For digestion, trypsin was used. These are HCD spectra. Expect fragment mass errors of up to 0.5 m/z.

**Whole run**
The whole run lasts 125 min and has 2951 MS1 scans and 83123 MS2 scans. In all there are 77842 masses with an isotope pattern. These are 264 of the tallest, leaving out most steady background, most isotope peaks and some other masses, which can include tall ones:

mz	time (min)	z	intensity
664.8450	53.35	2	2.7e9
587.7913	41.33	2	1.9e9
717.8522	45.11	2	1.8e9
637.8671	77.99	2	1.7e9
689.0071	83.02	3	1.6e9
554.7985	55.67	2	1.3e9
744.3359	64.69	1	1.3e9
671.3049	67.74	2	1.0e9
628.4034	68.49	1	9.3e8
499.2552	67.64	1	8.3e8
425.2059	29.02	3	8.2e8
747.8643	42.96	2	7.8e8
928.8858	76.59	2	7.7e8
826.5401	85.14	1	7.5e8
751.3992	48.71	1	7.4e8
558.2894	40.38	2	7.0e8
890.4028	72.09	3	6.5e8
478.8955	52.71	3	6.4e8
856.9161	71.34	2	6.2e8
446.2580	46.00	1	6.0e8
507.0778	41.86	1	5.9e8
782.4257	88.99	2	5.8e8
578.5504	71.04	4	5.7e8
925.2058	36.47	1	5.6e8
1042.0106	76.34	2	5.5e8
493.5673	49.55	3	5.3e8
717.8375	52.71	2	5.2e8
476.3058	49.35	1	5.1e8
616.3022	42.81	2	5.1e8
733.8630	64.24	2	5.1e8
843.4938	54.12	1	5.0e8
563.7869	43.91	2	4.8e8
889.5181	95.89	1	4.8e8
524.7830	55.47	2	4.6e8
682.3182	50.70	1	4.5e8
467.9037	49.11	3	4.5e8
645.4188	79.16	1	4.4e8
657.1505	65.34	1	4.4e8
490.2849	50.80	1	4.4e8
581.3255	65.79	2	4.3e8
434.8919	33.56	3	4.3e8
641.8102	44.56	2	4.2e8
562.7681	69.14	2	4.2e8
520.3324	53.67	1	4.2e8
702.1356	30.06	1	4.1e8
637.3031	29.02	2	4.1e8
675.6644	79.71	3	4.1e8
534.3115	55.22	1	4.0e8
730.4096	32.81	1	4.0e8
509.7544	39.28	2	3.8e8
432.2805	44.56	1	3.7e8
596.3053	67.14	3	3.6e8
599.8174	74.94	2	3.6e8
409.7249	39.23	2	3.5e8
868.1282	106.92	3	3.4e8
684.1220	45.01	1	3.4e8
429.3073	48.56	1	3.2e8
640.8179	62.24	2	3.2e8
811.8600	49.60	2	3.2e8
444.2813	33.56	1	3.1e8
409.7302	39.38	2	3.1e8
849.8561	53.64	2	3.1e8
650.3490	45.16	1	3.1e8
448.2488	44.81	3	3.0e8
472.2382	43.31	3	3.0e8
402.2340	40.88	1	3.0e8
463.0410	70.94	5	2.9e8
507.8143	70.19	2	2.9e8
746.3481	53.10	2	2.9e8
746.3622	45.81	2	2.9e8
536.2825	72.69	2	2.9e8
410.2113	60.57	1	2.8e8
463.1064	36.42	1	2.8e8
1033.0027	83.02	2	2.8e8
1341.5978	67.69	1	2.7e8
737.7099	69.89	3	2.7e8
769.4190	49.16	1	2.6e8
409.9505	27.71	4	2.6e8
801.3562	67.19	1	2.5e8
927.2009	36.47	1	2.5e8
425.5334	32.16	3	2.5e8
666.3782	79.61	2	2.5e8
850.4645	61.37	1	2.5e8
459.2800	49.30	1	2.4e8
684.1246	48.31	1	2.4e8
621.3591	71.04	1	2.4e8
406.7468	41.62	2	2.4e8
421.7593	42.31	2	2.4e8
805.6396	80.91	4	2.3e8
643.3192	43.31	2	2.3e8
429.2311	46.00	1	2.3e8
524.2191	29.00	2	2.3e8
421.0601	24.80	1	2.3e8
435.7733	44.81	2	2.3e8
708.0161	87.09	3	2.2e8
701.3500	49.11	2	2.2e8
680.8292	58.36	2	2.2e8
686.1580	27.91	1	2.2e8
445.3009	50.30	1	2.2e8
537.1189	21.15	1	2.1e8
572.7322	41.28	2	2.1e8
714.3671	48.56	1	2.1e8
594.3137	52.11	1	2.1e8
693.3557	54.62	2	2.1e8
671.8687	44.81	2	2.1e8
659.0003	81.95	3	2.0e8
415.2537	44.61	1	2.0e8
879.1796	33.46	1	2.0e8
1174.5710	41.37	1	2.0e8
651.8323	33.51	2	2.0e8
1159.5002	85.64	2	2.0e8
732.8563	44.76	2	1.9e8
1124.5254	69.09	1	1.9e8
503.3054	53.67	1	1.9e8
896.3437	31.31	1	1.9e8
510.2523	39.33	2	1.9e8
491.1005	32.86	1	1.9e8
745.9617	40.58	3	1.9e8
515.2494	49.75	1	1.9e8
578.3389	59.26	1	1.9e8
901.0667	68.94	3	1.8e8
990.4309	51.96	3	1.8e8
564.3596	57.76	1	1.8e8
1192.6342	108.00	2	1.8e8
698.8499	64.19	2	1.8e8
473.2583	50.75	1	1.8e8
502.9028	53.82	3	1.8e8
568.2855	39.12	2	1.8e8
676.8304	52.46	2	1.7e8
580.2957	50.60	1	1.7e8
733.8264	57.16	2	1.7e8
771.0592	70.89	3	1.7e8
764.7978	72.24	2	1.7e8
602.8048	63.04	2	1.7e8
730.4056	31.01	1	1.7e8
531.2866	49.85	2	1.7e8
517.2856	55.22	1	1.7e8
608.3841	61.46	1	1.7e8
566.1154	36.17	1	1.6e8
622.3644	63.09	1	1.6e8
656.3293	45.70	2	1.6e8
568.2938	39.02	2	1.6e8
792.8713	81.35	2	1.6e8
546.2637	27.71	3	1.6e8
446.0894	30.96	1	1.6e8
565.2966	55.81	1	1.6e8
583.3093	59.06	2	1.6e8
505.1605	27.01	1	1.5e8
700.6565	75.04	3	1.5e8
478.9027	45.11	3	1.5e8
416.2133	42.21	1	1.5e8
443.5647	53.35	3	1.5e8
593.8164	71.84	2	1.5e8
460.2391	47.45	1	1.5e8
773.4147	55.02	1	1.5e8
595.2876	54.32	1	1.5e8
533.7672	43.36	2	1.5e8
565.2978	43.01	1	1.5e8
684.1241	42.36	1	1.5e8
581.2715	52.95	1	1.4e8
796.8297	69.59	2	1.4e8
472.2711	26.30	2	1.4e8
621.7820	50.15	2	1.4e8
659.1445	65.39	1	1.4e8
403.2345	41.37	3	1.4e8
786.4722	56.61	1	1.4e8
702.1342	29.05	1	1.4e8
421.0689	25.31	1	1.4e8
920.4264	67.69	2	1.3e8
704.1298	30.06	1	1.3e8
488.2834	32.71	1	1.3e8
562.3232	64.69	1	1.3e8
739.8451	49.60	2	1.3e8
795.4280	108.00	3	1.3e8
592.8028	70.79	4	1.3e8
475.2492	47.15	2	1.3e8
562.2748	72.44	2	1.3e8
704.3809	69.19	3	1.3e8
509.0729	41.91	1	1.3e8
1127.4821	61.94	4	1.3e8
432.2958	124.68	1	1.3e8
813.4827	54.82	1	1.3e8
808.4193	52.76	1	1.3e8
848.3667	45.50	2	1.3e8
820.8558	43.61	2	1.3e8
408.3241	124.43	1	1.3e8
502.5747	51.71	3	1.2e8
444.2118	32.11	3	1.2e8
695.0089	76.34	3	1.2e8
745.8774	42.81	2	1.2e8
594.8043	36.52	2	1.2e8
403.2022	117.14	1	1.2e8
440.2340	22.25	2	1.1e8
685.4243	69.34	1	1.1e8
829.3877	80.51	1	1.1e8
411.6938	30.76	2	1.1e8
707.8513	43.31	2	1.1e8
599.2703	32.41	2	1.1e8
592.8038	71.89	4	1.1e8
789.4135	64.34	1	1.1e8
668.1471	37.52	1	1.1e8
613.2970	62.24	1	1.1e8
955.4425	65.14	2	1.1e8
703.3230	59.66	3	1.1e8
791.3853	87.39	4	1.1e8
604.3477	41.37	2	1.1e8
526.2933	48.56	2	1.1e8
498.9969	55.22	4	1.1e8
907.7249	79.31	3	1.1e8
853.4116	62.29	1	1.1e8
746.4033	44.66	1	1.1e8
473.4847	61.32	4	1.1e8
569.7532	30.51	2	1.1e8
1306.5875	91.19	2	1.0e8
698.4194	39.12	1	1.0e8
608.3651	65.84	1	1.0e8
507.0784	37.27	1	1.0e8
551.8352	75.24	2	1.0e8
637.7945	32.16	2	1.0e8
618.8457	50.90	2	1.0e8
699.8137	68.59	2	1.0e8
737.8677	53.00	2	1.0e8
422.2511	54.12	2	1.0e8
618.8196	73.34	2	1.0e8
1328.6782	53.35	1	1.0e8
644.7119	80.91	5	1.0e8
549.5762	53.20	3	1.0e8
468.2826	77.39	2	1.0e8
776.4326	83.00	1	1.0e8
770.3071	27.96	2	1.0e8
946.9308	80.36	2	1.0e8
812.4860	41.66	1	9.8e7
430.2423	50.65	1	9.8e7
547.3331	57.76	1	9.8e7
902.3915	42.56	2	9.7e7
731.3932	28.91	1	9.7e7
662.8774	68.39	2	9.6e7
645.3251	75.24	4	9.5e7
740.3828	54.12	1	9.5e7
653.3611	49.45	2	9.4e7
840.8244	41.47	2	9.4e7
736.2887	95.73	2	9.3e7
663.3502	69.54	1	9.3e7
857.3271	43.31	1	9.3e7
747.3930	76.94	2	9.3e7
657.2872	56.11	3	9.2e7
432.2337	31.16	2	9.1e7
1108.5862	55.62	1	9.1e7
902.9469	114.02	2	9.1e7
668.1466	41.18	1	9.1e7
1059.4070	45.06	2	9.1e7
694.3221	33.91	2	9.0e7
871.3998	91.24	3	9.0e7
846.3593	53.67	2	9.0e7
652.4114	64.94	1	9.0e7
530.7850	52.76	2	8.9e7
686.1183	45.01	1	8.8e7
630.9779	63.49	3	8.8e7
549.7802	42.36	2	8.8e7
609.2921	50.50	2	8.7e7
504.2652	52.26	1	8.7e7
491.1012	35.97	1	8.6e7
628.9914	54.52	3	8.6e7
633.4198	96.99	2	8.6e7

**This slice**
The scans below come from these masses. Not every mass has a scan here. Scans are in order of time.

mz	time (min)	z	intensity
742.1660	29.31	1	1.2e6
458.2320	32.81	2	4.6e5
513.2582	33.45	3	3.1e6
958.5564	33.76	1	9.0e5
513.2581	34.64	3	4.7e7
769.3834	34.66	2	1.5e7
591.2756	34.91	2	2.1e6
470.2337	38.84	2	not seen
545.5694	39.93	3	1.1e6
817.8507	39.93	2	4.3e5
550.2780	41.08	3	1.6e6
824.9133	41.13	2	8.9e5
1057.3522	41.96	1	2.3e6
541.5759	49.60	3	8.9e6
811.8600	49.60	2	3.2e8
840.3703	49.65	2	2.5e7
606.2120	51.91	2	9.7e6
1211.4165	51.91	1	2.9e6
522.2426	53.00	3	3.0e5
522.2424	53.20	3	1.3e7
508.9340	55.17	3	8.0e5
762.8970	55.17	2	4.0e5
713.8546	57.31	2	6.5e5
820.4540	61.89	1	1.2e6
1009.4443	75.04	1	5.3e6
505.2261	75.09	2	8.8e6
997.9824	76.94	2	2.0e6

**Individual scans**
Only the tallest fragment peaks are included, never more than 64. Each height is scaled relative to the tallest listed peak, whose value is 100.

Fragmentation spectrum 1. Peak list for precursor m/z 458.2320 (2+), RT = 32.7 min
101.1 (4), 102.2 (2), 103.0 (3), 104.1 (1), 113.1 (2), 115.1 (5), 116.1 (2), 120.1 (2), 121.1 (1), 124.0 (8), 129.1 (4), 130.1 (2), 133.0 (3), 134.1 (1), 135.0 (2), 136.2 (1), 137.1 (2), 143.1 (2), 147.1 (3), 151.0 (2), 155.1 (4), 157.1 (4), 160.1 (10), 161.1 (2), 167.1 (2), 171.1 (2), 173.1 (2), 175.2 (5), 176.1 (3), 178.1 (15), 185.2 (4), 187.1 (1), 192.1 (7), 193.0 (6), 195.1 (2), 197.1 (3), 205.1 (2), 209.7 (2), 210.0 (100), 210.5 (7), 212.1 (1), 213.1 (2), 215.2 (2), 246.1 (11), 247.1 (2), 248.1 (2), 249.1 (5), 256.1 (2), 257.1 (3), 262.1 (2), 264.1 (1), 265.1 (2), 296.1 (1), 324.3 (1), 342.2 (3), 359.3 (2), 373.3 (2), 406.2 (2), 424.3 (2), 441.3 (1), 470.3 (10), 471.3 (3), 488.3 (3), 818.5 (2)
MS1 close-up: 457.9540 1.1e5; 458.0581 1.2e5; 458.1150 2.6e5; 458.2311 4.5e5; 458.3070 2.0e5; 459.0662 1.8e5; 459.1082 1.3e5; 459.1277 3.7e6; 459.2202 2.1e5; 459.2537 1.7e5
Match: PSFNPPEK 70% / none of these 30%
Fragment assignments: y4 470.3, b2 185.2, y1-H2O 129.1, a2 157.1, y1 147.1, y4 iso1 471.3, y3 373.3, F immonium 120.1

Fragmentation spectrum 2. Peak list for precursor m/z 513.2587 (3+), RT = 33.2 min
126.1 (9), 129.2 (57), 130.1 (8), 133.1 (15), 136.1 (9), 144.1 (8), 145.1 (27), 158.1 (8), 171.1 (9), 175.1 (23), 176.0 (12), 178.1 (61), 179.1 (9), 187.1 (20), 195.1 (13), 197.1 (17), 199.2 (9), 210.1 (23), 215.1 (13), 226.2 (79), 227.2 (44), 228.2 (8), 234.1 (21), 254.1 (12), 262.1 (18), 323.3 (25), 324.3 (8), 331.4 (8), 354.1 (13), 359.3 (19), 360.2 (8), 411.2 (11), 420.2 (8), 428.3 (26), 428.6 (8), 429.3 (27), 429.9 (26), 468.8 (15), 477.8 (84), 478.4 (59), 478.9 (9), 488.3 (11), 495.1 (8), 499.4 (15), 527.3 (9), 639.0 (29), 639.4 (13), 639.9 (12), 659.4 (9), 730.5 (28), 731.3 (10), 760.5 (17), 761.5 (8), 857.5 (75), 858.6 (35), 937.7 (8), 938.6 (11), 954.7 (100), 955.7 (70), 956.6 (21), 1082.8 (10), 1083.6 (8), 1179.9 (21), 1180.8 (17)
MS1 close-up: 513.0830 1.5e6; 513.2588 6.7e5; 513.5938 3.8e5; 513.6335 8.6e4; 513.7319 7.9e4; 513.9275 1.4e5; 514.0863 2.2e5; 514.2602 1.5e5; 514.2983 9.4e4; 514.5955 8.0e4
Match: TC[+57.0215]PPKPPTC[+57.0215]APGVR 99%
Fragment assignments: y9 954.7, y9^2 477.8, y8 857.5, y9 iso1 955.7, y8 iso1 858.6, y12^2 639.0, y8^2 429.3, y4 428.3, y1 175.1, y11 1179.9, b3 359.3, b2 262.1, y11 iso1 1180.8, y7 760.5, y5 499.4, y10 1082.8, y6 659.4, y1-NH3 158.1, y3 331.4, y7 iso1 761.5, y8-H2O^2 420.2

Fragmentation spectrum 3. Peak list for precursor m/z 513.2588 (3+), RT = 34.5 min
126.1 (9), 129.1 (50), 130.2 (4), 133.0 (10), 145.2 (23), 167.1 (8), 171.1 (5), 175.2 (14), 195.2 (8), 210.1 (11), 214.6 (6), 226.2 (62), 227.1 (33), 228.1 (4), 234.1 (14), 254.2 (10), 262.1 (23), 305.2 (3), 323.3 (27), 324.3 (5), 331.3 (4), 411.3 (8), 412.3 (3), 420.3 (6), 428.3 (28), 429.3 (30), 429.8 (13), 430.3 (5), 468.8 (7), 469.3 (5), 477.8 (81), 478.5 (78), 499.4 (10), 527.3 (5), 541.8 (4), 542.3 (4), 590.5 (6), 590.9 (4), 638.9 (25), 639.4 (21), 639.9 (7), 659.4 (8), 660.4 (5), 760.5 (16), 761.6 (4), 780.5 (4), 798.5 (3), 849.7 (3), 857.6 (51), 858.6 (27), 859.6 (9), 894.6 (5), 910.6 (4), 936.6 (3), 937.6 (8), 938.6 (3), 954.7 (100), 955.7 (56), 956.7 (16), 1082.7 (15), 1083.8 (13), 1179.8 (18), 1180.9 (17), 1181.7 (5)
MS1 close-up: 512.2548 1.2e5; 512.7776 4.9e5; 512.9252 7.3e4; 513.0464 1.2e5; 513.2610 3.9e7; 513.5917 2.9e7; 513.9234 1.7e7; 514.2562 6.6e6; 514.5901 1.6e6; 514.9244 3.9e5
Same precursor as scan 2. The peaks in common include scan 2's y7, y8, y8^2, y9, y9^2, y10, y11 and y12^2.
Match: TC[+57.0215]PPKPPTC[+57.0215]APGVR 99%
Fragment assignments: y9 954.7, y9^2 477.8, y9 iso1 955.7, y8 857.6, y8^2 429.3, y4 428.3, y8 iso1 858.6, y12^2 638.9, b2 262.1, y11 1179.8, y11 iso1 1180.9, y7 760.5, y10 1082.7, a2 234.1, y1 175.2, y10 iso1 1083.8, y5 499.4, y9-NH3 937.6, y6 659.4, y4-NH3 411.3, y11^2 590.5, y7 iso1 761.6, y10^2 541.8, y9-NH3 iso1 938.6, y9-H2O 936.6

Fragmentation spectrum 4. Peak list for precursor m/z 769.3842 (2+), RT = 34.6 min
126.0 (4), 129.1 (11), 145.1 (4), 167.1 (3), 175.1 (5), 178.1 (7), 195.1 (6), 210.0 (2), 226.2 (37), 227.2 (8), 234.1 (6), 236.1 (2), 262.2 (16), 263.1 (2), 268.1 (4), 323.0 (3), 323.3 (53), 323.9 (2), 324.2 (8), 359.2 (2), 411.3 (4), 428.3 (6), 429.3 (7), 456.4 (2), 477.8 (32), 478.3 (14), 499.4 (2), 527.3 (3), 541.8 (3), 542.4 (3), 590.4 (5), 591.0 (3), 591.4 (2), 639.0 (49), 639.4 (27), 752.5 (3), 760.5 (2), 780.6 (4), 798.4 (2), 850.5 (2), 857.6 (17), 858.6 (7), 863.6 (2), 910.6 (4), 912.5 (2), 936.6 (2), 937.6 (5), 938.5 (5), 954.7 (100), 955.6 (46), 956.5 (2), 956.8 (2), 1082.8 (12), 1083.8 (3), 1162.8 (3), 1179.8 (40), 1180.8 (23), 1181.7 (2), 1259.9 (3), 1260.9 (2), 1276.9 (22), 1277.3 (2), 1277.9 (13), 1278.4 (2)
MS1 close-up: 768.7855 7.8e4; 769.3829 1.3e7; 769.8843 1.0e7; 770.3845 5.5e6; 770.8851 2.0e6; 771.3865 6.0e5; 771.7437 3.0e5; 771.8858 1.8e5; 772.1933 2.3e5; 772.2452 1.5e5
Same neutral mass as scan 2, in a different charge state. Shared peaks include scan 2's y5, y8, y8^2, y9, y9^2, y10, y11 and y12^2.
Match: TC[+57.0215]PPKPPTC[+57.0215]APGVR 99%
Fragment assignments: y9 954.7, y12^2 639.0, y9 iso1 955.6, y11 1179.8, y9^2 477.8, y11 iso1 1180.8, y12 1276.9, y8 857.6, b2 262.2, y10 1082.8, y8^2 429.3, y8 iso1 858.6, a2 234.1, y9-NH3 937.6, y1 175.1, y11^2 590.4, y4-NH3 411.3, y11-NH3 1162.8, y10 iso1 1083.8, y12-NH3 1259.9, b4 456.4, y12-NH3 iso1 1260.9, y9-H2O 936.6, y5 499.4

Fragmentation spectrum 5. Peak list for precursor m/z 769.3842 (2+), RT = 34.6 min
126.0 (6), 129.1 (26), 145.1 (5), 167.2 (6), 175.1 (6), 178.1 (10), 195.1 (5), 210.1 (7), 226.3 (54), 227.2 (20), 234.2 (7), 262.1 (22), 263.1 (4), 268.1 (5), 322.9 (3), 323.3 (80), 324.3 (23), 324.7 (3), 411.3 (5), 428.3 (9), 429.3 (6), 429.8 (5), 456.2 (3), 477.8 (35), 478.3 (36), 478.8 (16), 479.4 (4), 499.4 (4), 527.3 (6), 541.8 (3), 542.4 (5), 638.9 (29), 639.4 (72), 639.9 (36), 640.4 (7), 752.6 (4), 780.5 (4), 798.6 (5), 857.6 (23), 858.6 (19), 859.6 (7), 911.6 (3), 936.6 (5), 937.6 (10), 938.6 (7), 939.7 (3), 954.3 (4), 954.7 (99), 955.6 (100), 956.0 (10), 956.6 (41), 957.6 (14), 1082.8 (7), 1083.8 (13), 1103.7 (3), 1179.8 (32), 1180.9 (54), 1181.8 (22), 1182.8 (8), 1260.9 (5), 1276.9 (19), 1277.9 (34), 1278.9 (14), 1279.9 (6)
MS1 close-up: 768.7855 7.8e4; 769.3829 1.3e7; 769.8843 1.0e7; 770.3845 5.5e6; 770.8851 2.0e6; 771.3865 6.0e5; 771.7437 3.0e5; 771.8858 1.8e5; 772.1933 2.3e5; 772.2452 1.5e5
The same precursor as scan 4 and at about the same time. The peaks in common include that scan's y5, y8, y9, y9^2, y10, y11, y12 and y12^2.
Match: TC[+57.0215]PPKPPTC[+57.0215]APGVR 99%
Fragment assignments: y9 954.7, y9^2 477.8, y11 1179.8, y12^2 638.9, y8 857.6, b2 262.1, y12 1276.9, y9-NH3 937.6, y4 or a4 428.3, y9-NH3 iso1 938.6, y10 1082.8, a2 234.2, y1 175.1, y4-NH3 411.3, y9-H2O 936.6, y5 499.4, y10^2 541.8, b4 456.2

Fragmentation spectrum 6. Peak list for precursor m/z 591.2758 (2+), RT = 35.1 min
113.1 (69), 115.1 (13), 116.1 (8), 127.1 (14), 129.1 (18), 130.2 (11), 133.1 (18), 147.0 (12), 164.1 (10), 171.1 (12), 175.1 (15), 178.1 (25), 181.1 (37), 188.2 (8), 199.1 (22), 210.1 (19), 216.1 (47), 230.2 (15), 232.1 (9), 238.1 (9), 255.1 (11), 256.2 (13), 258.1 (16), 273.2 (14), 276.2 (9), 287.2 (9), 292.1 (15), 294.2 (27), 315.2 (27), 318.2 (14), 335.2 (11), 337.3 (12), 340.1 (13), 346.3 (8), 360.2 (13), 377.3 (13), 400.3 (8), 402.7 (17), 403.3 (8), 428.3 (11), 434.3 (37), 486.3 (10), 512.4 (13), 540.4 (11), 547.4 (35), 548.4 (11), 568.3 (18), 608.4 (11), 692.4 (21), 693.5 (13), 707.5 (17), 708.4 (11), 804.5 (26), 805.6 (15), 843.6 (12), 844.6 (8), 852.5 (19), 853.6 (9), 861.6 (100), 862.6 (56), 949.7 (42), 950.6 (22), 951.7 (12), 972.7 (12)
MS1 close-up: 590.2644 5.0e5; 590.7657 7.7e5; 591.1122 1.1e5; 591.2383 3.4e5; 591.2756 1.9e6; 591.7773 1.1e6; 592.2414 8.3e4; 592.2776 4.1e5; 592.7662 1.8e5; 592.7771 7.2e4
Match: unassigned

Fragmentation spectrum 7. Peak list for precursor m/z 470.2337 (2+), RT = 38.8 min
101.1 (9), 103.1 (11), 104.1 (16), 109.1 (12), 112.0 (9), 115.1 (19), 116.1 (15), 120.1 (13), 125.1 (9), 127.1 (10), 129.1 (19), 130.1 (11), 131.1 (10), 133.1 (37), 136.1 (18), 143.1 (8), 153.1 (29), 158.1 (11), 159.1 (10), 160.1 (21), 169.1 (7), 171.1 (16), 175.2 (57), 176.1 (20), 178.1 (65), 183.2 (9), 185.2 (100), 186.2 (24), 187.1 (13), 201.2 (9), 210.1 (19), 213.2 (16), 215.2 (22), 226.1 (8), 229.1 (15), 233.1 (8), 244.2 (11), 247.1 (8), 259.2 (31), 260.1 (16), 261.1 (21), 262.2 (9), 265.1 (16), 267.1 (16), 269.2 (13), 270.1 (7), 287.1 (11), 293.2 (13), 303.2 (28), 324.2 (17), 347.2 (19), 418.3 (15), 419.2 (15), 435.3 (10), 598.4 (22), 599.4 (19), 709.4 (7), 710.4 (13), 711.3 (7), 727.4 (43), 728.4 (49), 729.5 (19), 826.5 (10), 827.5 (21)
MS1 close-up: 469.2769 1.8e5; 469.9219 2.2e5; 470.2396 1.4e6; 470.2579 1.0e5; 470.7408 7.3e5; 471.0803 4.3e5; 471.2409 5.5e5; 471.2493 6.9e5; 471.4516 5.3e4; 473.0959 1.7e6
Match: LVEYMER 99%
Fragment assignments: a2 185.2, y1 175.2, y5 727.4, y4 598.4, Y immonium 136.1, b3-H2O 324.2, b2 213.2, M immonium 104.1, y3-NH3 418.3, y3 435.3, y6 826.5, y5-H2O 709.4

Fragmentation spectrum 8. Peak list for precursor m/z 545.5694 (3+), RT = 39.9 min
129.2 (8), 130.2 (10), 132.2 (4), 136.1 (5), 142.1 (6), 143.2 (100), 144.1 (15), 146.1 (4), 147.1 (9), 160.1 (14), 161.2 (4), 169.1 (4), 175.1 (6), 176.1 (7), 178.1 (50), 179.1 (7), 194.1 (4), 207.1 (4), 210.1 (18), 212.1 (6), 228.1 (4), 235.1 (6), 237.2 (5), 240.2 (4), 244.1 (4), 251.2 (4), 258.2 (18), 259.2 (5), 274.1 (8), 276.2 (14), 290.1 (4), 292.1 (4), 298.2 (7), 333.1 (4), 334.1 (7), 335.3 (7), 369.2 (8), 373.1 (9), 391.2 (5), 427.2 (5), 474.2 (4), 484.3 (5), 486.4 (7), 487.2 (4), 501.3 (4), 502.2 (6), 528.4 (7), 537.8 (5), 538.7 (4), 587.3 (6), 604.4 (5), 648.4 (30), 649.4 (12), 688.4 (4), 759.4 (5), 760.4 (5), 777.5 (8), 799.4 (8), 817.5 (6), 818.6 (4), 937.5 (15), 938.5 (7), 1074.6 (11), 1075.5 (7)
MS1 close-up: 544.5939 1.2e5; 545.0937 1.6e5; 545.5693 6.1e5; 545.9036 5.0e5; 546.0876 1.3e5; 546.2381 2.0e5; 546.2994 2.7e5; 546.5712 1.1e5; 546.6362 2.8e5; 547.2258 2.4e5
Match: GLGSFVHC[+57.0215]EPC[+57.0215]DEK 99%
Fragment assignments: a2 143.2, y5 648.4, y7 937.5, y2 or y4^2 276.2, y5 iso1 649.4, y8 1074.6, y1-NH3 130.2, y1 147.1, y1-H2O 129.2, y6 777.5, y8 iso1 1075.5, y7 iso1 938.5, y9^2 587.3, y3 391.2, y6-NH3 760.4, y6-H2O 759.4, y8^2 537.8

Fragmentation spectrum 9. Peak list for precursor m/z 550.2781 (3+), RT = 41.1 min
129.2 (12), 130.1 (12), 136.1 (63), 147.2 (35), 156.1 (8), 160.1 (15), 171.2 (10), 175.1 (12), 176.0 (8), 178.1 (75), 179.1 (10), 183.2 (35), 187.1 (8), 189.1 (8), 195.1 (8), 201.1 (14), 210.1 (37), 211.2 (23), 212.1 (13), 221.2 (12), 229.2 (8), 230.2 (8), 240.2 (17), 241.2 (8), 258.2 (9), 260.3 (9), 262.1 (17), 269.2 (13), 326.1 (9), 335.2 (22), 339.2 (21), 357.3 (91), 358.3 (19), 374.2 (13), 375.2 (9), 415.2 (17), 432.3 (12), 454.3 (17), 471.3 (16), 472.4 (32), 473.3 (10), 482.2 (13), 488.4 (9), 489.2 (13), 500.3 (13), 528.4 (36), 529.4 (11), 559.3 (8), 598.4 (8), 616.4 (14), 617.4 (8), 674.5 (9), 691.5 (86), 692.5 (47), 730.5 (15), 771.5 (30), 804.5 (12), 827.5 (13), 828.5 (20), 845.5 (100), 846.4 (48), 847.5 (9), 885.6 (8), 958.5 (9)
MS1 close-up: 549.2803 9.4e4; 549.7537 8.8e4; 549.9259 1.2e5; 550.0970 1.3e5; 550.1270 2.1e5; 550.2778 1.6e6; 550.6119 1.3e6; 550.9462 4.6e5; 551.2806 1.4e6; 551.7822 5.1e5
Match: KEVDSGNDIYGNPIK 99%
Fragment assignments: b8 845.5, y3 or b3 357.3, y6 691.5, Y immonium 136.1, b8 iso1 846.4, y6 iso1 692.5, y5 528.4, y1 147.2, b4 472.4, b4-H2O or y4-NH3 454.3, y4 471.3, b7 730.5, b6 616.4, b8-H2O 827.5, y7 804.5, y1-H2O 129.2, y5 iso1 529.4, b4 iso1 473.3, b9 958.5, b2 258.2, y6-NH3 674.5, y2 260.3, b5 559.3, a2 230.2, b6-H2O 598.4

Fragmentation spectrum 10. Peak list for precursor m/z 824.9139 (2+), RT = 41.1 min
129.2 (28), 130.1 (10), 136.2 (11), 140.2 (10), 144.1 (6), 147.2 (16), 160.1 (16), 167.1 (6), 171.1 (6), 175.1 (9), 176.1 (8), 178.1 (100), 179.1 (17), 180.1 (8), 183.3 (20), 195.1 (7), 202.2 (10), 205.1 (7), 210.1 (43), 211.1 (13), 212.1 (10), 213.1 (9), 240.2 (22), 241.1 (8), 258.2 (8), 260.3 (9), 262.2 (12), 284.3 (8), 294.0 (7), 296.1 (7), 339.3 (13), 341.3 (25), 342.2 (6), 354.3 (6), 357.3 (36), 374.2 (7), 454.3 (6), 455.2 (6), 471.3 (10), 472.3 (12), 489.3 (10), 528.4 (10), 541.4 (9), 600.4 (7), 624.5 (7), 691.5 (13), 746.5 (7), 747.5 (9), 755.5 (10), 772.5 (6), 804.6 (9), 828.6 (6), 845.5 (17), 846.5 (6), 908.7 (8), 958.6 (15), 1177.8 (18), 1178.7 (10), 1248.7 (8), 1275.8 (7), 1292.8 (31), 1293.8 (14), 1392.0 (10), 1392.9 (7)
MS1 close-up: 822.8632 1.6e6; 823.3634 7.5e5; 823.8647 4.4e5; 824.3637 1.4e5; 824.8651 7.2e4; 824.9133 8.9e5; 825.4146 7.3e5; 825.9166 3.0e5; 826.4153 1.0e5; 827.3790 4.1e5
Same neutral mass as scan 9, in a different charge state and at about the same time. The peaks in common include scan 9's b8, b9, y1, y2, y4, y5, y6 and y7.
Match: KEVDSGNDIYGNPIK 99%
Fragment assignments: y3 or b3 357.3, y12 1292.8, y1-H2O 129.2, b2-H2O 240.2, y11 1177.8, b8 845.5, y1 147.2, b9 958.6, y12 iso1 1293.8, b3-H2O or y3-H2O 339.3, y6 691.5, b4 472.3, Y immonium 136.2, y4 471.3, y13 1392.0, y5 528.4, y7 804.6, y2 260.3, b5-H2O 541.4, b2 258.2, y13 iso1 1392.9, b4-NH3 455.2, b8 iso1 846.5, b8-NH3 828.6

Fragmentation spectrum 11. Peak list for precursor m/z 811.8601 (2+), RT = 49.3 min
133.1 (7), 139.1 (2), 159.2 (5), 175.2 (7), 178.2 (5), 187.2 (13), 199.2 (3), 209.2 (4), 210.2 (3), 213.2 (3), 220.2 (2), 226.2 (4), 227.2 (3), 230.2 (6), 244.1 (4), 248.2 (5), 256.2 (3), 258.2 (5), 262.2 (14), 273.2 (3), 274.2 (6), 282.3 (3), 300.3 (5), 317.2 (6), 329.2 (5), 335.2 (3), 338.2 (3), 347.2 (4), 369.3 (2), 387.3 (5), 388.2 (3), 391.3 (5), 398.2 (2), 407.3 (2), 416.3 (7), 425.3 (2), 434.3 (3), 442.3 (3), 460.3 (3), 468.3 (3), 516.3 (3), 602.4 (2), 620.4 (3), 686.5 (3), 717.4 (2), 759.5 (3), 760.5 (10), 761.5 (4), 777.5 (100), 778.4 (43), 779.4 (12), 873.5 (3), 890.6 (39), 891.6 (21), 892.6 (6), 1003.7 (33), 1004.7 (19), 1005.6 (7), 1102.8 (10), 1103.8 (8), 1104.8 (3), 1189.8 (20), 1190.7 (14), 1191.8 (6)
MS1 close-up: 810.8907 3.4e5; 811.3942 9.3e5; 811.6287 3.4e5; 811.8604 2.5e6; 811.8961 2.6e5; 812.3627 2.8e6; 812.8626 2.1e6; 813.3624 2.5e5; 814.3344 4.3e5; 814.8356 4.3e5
Match: GESC[+57.0215]SVLLPC[+57.0215]EESR 99%
Fragment assignments: y6 777.5, y6 iso1 778.4, y7 890.6, y8 1003.7, y7 iso1 891.6, y10 1189.8, y8 iso1 1004.7, y10 iso1 1190.7, y2 262.2, b2 187.2, y6-NH3 760.5, y9 1102.8, y9 iso1 1103.8, b4-H2O 416.3, y1 175.2, b3 274.2, y3 391.3, a2 159.2, y6-NH3 iso1 761.5, b3-H2O 256.2, y7-NH3 873.5, y6-H2O 759.5, b4 434.3, b6 620.4, b6-H2O 602.4

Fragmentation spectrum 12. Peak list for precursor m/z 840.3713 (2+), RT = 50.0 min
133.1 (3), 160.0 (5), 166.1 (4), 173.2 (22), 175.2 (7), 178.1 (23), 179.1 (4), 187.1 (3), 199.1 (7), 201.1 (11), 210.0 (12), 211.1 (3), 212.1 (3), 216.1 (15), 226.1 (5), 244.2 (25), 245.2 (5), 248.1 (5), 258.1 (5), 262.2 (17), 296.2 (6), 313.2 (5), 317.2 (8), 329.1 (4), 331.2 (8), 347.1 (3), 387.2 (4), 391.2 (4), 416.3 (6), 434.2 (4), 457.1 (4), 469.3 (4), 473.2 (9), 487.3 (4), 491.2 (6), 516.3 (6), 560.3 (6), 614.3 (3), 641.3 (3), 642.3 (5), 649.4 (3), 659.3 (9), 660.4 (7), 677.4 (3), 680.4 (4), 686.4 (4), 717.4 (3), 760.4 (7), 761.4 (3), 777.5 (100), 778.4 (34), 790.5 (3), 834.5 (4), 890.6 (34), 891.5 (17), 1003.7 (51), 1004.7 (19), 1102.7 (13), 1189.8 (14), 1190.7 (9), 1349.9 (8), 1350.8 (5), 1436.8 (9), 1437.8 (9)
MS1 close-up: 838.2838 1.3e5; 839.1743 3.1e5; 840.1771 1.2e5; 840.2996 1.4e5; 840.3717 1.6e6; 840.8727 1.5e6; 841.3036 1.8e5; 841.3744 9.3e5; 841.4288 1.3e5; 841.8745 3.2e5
Compared with scan 11, the neutral mass is about 57.02 Da heavier. Shared peaks include scan 11's y1, y2, y3, y6, y7, y8, y9 and y10. Moved by the same mass: that scan's b2 to 244.2, b3 to 331.2, b4 to 491.2, b6 to 677.4.
Match: [+57.0215]-GESC[+57.0215]SVLLPC[+57.0215]EESR 60% / GE[+57.0215]SC[+57.0215]SVLLPC[+57.0215]EESR 15% / none of these 25%
Fragment assignments, assuming the first: y6 777.5, y8 1003.7, y7 890.6, y6 iso1 778.4, b2 244.2, y8 iso1 1004.7, y7 iso1 891.5, y2 262.2, a2 216.1, y10 1189.8, y9 1102.7, y10 iso1 1190.7, b4-H2O 473.2, y12 1436.8, b6-H2O 659.3, y12 iso1 1437.8, b3 331.2, y11 1349.9, y1 175.2, y6-NH3 760.4, b4 491.2, b5-H2O 560.3, y11 iso1 1350.8, b3-H2O 313.2, b2-H2O 226.1, y3 391.2, y5 680.4, b7 790.5, b6 677.4, a6 649.4, y6-NH3 iso1 761.4

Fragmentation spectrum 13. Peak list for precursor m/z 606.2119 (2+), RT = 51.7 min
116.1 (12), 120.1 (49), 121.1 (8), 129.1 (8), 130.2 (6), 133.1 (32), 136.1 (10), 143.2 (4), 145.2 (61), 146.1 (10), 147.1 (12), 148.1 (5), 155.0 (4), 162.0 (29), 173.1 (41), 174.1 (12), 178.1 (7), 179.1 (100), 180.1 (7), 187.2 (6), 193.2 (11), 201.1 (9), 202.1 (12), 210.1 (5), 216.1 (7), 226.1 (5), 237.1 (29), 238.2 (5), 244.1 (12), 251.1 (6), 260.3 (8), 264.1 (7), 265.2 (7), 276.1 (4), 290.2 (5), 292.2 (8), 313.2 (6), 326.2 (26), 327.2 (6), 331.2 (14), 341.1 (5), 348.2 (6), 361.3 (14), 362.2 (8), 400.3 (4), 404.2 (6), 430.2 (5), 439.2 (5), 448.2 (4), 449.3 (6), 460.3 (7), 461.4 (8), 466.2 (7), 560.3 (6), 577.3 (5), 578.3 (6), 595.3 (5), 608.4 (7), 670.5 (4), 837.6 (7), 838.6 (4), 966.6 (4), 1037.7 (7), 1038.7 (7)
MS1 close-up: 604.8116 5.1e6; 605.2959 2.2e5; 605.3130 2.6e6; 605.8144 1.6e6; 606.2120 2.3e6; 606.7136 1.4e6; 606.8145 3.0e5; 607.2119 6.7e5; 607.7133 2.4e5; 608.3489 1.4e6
Match: TYSNEC[+57.0215]MFC[+57.0215] 99%
Fragment assignments: y1 179.1, F immonium 120.1, y1-NH3 162.0, a2 237.1, y2 326.2, Y immonium 136.1, b4 466.2, b4-NH3 449.3, b5-NH3 578.3, b5 595.3, y3-H2O 439.2, b5-H2O 577.3, b4-H2O 448.2

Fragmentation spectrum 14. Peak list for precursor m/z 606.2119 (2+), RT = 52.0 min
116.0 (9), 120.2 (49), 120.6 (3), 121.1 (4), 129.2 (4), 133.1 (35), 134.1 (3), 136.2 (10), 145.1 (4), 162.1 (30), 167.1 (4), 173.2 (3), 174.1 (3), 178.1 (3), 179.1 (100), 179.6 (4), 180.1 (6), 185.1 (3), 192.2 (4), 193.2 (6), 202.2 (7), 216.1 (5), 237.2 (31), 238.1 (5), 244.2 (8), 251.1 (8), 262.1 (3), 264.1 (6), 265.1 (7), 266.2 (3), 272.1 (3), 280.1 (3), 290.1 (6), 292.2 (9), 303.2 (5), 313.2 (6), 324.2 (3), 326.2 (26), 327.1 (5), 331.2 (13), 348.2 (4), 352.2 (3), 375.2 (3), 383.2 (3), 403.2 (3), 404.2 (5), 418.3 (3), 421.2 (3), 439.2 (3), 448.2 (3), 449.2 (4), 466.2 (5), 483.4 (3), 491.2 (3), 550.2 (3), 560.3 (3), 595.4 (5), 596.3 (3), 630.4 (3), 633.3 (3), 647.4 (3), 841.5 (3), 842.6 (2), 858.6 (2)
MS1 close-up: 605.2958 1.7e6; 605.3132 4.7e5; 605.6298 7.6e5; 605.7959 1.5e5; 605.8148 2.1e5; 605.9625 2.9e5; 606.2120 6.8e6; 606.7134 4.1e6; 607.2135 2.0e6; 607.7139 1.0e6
Same precursor as scan 13 and at about the same time. The peaks in common include that scan's b4, b5, y1 and y2.
Match: TYSNEC[+57.0215]MFC[+57.0215] 99%
Fragment assignments: y1 179.1, F immonium 120.2, a2 237.2, y1-NH3 162.1, y2 326.2, Y immonium 136.2, b2 265.1, b5 595.4, b4 466.2, b4-NH3 449.2, y3-H2O 439.2, a3 324.2, b4-H2O 448.2, b3 352.2

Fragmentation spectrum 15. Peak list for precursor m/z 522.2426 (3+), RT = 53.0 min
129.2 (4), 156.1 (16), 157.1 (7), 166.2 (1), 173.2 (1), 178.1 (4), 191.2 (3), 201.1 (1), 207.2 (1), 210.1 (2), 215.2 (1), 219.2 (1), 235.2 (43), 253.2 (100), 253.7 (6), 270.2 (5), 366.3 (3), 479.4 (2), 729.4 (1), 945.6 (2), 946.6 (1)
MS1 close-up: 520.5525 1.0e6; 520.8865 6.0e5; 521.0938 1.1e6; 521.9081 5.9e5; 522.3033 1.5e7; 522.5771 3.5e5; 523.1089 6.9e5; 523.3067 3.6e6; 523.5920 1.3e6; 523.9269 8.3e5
Match: RSNM[+15.9949]DLNVNNESR 90%
Fragment assignments: b4^2 or y4^2 253.2, a1 129.2, y8 945.6

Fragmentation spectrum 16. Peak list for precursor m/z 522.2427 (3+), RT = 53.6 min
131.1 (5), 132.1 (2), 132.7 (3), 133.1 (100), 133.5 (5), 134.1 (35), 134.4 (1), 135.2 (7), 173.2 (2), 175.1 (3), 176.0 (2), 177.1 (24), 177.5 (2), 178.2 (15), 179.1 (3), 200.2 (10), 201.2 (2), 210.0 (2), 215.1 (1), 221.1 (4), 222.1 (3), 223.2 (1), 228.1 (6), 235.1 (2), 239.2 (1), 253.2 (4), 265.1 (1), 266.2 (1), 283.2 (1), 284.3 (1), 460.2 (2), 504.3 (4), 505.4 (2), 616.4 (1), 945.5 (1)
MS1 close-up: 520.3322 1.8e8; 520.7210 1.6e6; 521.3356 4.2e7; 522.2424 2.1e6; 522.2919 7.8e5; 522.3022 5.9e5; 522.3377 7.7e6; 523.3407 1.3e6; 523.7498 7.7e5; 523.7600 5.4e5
Match: RSNM[+15.9949]DLNVNNESR 90%
Fragment assignments: y1 175.1

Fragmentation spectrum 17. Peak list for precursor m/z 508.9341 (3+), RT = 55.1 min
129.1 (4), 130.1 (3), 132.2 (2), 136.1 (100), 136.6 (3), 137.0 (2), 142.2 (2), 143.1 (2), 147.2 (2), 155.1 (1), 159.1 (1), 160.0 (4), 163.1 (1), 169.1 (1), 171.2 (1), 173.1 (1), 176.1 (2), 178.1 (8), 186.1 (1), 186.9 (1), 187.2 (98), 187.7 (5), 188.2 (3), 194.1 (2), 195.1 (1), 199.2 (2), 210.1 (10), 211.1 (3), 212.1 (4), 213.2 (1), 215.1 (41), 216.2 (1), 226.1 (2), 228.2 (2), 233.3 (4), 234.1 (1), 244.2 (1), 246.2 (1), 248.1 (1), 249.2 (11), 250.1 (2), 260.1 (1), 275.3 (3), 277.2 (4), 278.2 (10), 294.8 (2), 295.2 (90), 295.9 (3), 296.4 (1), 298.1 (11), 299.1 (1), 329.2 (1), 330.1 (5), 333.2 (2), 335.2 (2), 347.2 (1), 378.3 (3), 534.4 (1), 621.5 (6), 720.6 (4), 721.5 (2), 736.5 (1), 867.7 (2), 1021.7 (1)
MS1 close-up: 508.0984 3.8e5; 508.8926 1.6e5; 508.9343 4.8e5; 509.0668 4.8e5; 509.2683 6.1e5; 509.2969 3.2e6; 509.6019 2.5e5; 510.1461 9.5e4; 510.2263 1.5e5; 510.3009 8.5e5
Match: IFENGPFVSC[+57.0215]VKK 90%
Fragment assignments: y5 621.5, b6^2 330.1, y6 720.6, a2 233.3, y2 275.3, y1 147.2, y6 iso1 721.5

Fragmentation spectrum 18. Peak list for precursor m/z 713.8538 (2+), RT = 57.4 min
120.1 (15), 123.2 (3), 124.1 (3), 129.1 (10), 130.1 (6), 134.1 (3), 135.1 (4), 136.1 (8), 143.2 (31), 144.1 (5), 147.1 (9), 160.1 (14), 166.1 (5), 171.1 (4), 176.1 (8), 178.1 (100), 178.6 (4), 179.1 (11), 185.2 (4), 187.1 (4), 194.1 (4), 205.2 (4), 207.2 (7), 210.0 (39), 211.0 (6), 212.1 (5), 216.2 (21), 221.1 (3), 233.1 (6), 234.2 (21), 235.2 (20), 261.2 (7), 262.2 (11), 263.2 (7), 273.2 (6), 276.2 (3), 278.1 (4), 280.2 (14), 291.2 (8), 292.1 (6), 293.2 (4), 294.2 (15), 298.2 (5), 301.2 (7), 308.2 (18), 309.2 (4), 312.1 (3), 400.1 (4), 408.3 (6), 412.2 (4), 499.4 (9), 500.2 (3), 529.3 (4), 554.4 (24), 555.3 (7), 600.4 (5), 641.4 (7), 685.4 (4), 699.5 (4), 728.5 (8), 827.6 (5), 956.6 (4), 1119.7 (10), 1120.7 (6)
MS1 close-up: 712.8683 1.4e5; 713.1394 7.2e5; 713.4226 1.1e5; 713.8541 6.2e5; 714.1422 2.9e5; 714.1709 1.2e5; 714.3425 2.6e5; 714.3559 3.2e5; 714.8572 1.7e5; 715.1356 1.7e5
Match: [+57.0215]-LHYEVSSPYFK 75% / LH[+57.0215]YEVSSPYFK 15%
Fragment assignments, assuming the first: a1 143.2, y4 554.4, b2 308.2, y2 294.2, F immonium 120.1, a2 280.2, y9 1119.7, y1-H2O 129.1, y1 147.1, Y immonium 136.1, y6 728.5, y4 iso1 555.3, y5 641.4, y9 iso1 1120.7, b4 600.4, y7 827.6, b5 699.5, b1 171.1, y8 956.6, y2-H2O 276.2

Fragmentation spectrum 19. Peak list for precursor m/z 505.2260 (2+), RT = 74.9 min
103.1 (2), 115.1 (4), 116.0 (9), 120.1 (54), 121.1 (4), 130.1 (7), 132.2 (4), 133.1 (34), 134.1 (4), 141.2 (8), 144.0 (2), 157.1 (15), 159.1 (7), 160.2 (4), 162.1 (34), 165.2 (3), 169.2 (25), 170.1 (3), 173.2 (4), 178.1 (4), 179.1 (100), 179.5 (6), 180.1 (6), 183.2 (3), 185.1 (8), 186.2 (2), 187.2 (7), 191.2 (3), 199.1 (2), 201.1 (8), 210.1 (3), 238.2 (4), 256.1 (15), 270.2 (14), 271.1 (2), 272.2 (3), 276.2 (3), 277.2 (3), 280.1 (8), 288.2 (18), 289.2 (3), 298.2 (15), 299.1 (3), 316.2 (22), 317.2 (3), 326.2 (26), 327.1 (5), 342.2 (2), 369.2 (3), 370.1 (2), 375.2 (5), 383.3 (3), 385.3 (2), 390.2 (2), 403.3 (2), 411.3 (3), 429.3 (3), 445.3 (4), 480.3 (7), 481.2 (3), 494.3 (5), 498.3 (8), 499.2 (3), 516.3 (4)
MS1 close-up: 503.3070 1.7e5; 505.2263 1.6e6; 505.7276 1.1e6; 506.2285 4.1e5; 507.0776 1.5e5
Match: EWISPAFC[+57.0215] 95%
Fragment assignments: y1 179.1, F immonium 120.1, y1-NH3 162.1, y2 326.2, b2 316.2, a2 288.2, b2-H2O 298.2, b4-H2O 498.3, W immonium 159.1, y4 494.3, b4 516.3, b3 429.3, b3-H2O 411.3, b4-H2O iso1 499.2

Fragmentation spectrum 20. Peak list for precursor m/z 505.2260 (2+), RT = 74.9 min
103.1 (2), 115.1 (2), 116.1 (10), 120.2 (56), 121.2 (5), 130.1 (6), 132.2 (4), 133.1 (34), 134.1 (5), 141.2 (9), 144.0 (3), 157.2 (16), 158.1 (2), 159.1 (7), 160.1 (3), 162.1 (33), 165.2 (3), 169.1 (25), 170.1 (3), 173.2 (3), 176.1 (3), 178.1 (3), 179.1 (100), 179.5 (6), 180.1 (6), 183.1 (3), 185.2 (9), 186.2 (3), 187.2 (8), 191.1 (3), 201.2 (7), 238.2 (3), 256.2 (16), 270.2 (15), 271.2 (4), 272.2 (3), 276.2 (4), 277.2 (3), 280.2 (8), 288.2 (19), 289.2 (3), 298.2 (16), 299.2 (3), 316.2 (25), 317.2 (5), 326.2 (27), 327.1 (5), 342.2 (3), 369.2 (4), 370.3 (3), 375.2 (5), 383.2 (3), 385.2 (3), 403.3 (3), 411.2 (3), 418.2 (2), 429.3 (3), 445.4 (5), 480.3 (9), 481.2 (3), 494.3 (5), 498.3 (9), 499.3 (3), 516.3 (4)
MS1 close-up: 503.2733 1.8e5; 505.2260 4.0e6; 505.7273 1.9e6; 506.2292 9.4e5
Same precursor as scan 19 and at about the same time. Shared peaks include scan 19's b2, b3, b4, y1, y2 and y4.
Match: EWISPAFC[+57.0215] 95%
Fragment assignments: y1 179.1, F immonium 120.2, y2 326.2, b2 316.2, a2 288.2, b2-H2O 298.2, b4-H2O 498.3, W immonium 159.1, y4 494.3, b4 516.3, b3-H2O 411.2, b3 429.3, b4-H2O iso1 499.3

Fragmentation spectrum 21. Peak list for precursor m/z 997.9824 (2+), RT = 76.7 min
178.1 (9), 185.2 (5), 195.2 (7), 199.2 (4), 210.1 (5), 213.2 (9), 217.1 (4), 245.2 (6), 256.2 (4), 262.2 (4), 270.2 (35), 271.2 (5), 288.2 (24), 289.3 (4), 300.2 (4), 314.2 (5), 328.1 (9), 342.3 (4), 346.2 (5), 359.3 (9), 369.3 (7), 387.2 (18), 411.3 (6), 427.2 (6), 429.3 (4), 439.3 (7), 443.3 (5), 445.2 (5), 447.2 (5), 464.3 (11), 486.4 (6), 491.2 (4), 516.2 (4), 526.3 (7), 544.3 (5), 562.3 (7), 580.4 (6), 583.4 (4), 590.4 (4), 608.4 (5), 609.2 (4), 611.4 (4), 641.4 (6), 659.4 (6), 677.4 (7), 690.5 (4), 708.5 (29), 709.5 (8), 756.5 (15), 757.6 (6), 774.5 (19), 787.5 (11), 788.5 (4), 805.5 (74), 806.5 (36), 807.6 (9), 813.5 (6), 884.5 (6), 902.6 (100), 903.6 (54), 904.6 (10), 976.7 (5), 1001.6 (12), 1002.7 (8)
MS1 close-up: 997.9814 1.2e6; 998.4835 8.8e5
Match: SSLVVDETYVPPPFSDDK 99%
Fragment assignments: y8 902.6, y7 805.5, y8 iso1 903.6, y7 iso1 806.5, b3-H2O 270.2, y6 708.5, b3 288.2, b4 387.2, y9 1001.6, y4 464.3, y7-H2O 787.5, y3-H2O or a4 359.3, y6 iso1 709.5, y9 iso1 1002.7, b4-H2O 369.3, y8-H2O 884.5, b8-H2O 813.5, b5 486.4, y2 262.2, y5 611.4, y6-H2O 690.5

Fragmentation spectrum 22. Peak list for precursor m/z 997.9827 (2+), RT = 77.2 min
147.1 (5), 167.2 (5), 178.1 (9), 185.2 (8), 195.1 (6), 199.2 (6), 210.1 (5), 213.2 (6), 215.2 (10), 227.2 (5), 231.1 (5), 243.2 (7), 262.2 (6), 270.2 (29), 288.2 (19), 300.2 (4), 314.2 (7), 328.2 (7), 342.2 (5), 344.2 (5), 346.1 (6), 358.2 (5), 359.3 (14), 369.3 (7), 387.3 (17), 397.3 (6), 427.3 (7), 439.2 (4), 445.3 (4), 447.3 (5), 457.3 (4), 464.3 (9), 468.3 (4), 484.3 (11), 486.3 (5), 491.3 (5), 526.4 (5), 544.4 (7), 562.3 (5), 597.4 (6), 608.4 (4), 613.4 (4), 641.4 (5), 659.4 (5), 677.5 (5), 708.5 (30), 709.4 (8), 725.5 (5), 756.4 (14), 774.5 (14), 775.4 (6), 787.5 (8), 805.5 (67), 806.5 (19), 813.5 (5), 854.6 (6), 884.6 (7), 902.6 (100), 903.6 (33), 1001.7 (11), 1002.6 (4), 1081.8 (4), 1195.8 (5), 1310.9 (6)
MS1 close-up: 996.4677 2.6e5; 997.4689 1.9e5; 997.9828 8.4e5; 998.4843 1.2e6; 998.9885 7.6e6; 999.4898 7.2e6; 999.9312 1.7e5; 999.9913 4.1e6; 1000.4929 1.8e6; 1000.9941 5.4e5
The same precursor as scan 21. Recurring here: that scan's b4, b5, y2, y4, y6, y7, y8 and y9.
Match: SSLVVDETYVPPPFSDDK 99%
Fragment assignments: y8 902.6, y7 805.5, y8 iso1 903.6, y6 708.5, b3-H2O 270.2, y7 iso1 806.5, b3 288.2, b4 387.3, y3-H2O or a4 359.3, y9 1001.7, y4 464.3, y7-H2O 787.5, y6 iso1 709.4, y8-H2O 884.6, b4-H2O 369.3, y2 262.2, y15^2 854.6, y4-NH3 447.3, b8-H2O 813.5, b5 486.3, b5-H2O 468.3, y9 iso1 1002.6

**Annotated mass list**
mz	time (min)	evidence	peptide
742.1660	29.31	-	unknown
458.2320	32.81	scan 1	PSFNPPEK (uncertain)
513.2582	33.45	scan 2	TC[+57.0215]PPKPPTC[+57.0215]APGVR
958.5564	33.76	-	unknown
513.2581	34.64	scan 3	TC[+57.0215]PPKPPTC[+57.0215]APGVR
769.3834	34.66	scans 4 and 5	TC[+57.0215]PPKPPTC[+57.0215]APGVR
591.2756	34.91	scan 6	unknown
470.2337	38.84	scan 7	LVEYMER
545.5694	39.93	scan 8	GLGSFVHC[+57.0215]EPC[+57.0215]DEK
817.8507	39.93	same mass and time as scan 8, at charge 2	GLGSFVHC[+57.0215]EPC[+57.0215]DEK
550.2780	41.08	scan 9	KEVDSGNDIYGNPIK
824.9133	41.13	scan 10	KEVDSGNDIYGNPIK
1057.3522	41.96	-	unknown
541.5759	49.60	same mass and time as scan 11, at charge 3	GESC[+57.0215]SVLLPC[+57.0215]EESR
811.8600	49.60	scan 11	GESC[+57.0215]SVLLPC[+57.0215]EESR
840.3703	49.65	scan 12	[+57.0215]-GESC[+57.0215]SVLLPC[+57.0215]EESR (uncertain)
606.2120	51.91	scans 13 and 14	TYSNEC[+57.0215]MFC[+57.0215]
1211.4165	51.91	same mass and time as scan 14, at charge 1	TYSNEC[+57.0215]MFC[+57.0215]
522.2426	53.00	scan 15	RSNM[+15.9949]DLNVNNESR
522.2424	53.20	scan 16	RSNM[+15.9949]DLNVNNESR
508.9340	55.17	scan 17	IFENGPFVSC[+57.0215]VKK
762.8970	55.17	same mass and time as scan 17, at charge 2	IFENGPFVSC[+57.0215]VKK
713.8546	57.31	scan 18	[+57.0215]-LHYEVSSPYFK (site uncertain)
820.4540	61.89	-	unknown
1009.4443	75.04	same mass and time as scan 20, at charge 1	EWISPAFC[+57.0215]
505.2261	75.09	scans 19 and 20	EWISPAFC[+57.0215]
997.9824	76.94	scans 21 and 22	SSLVVDETYVPPPFSDDK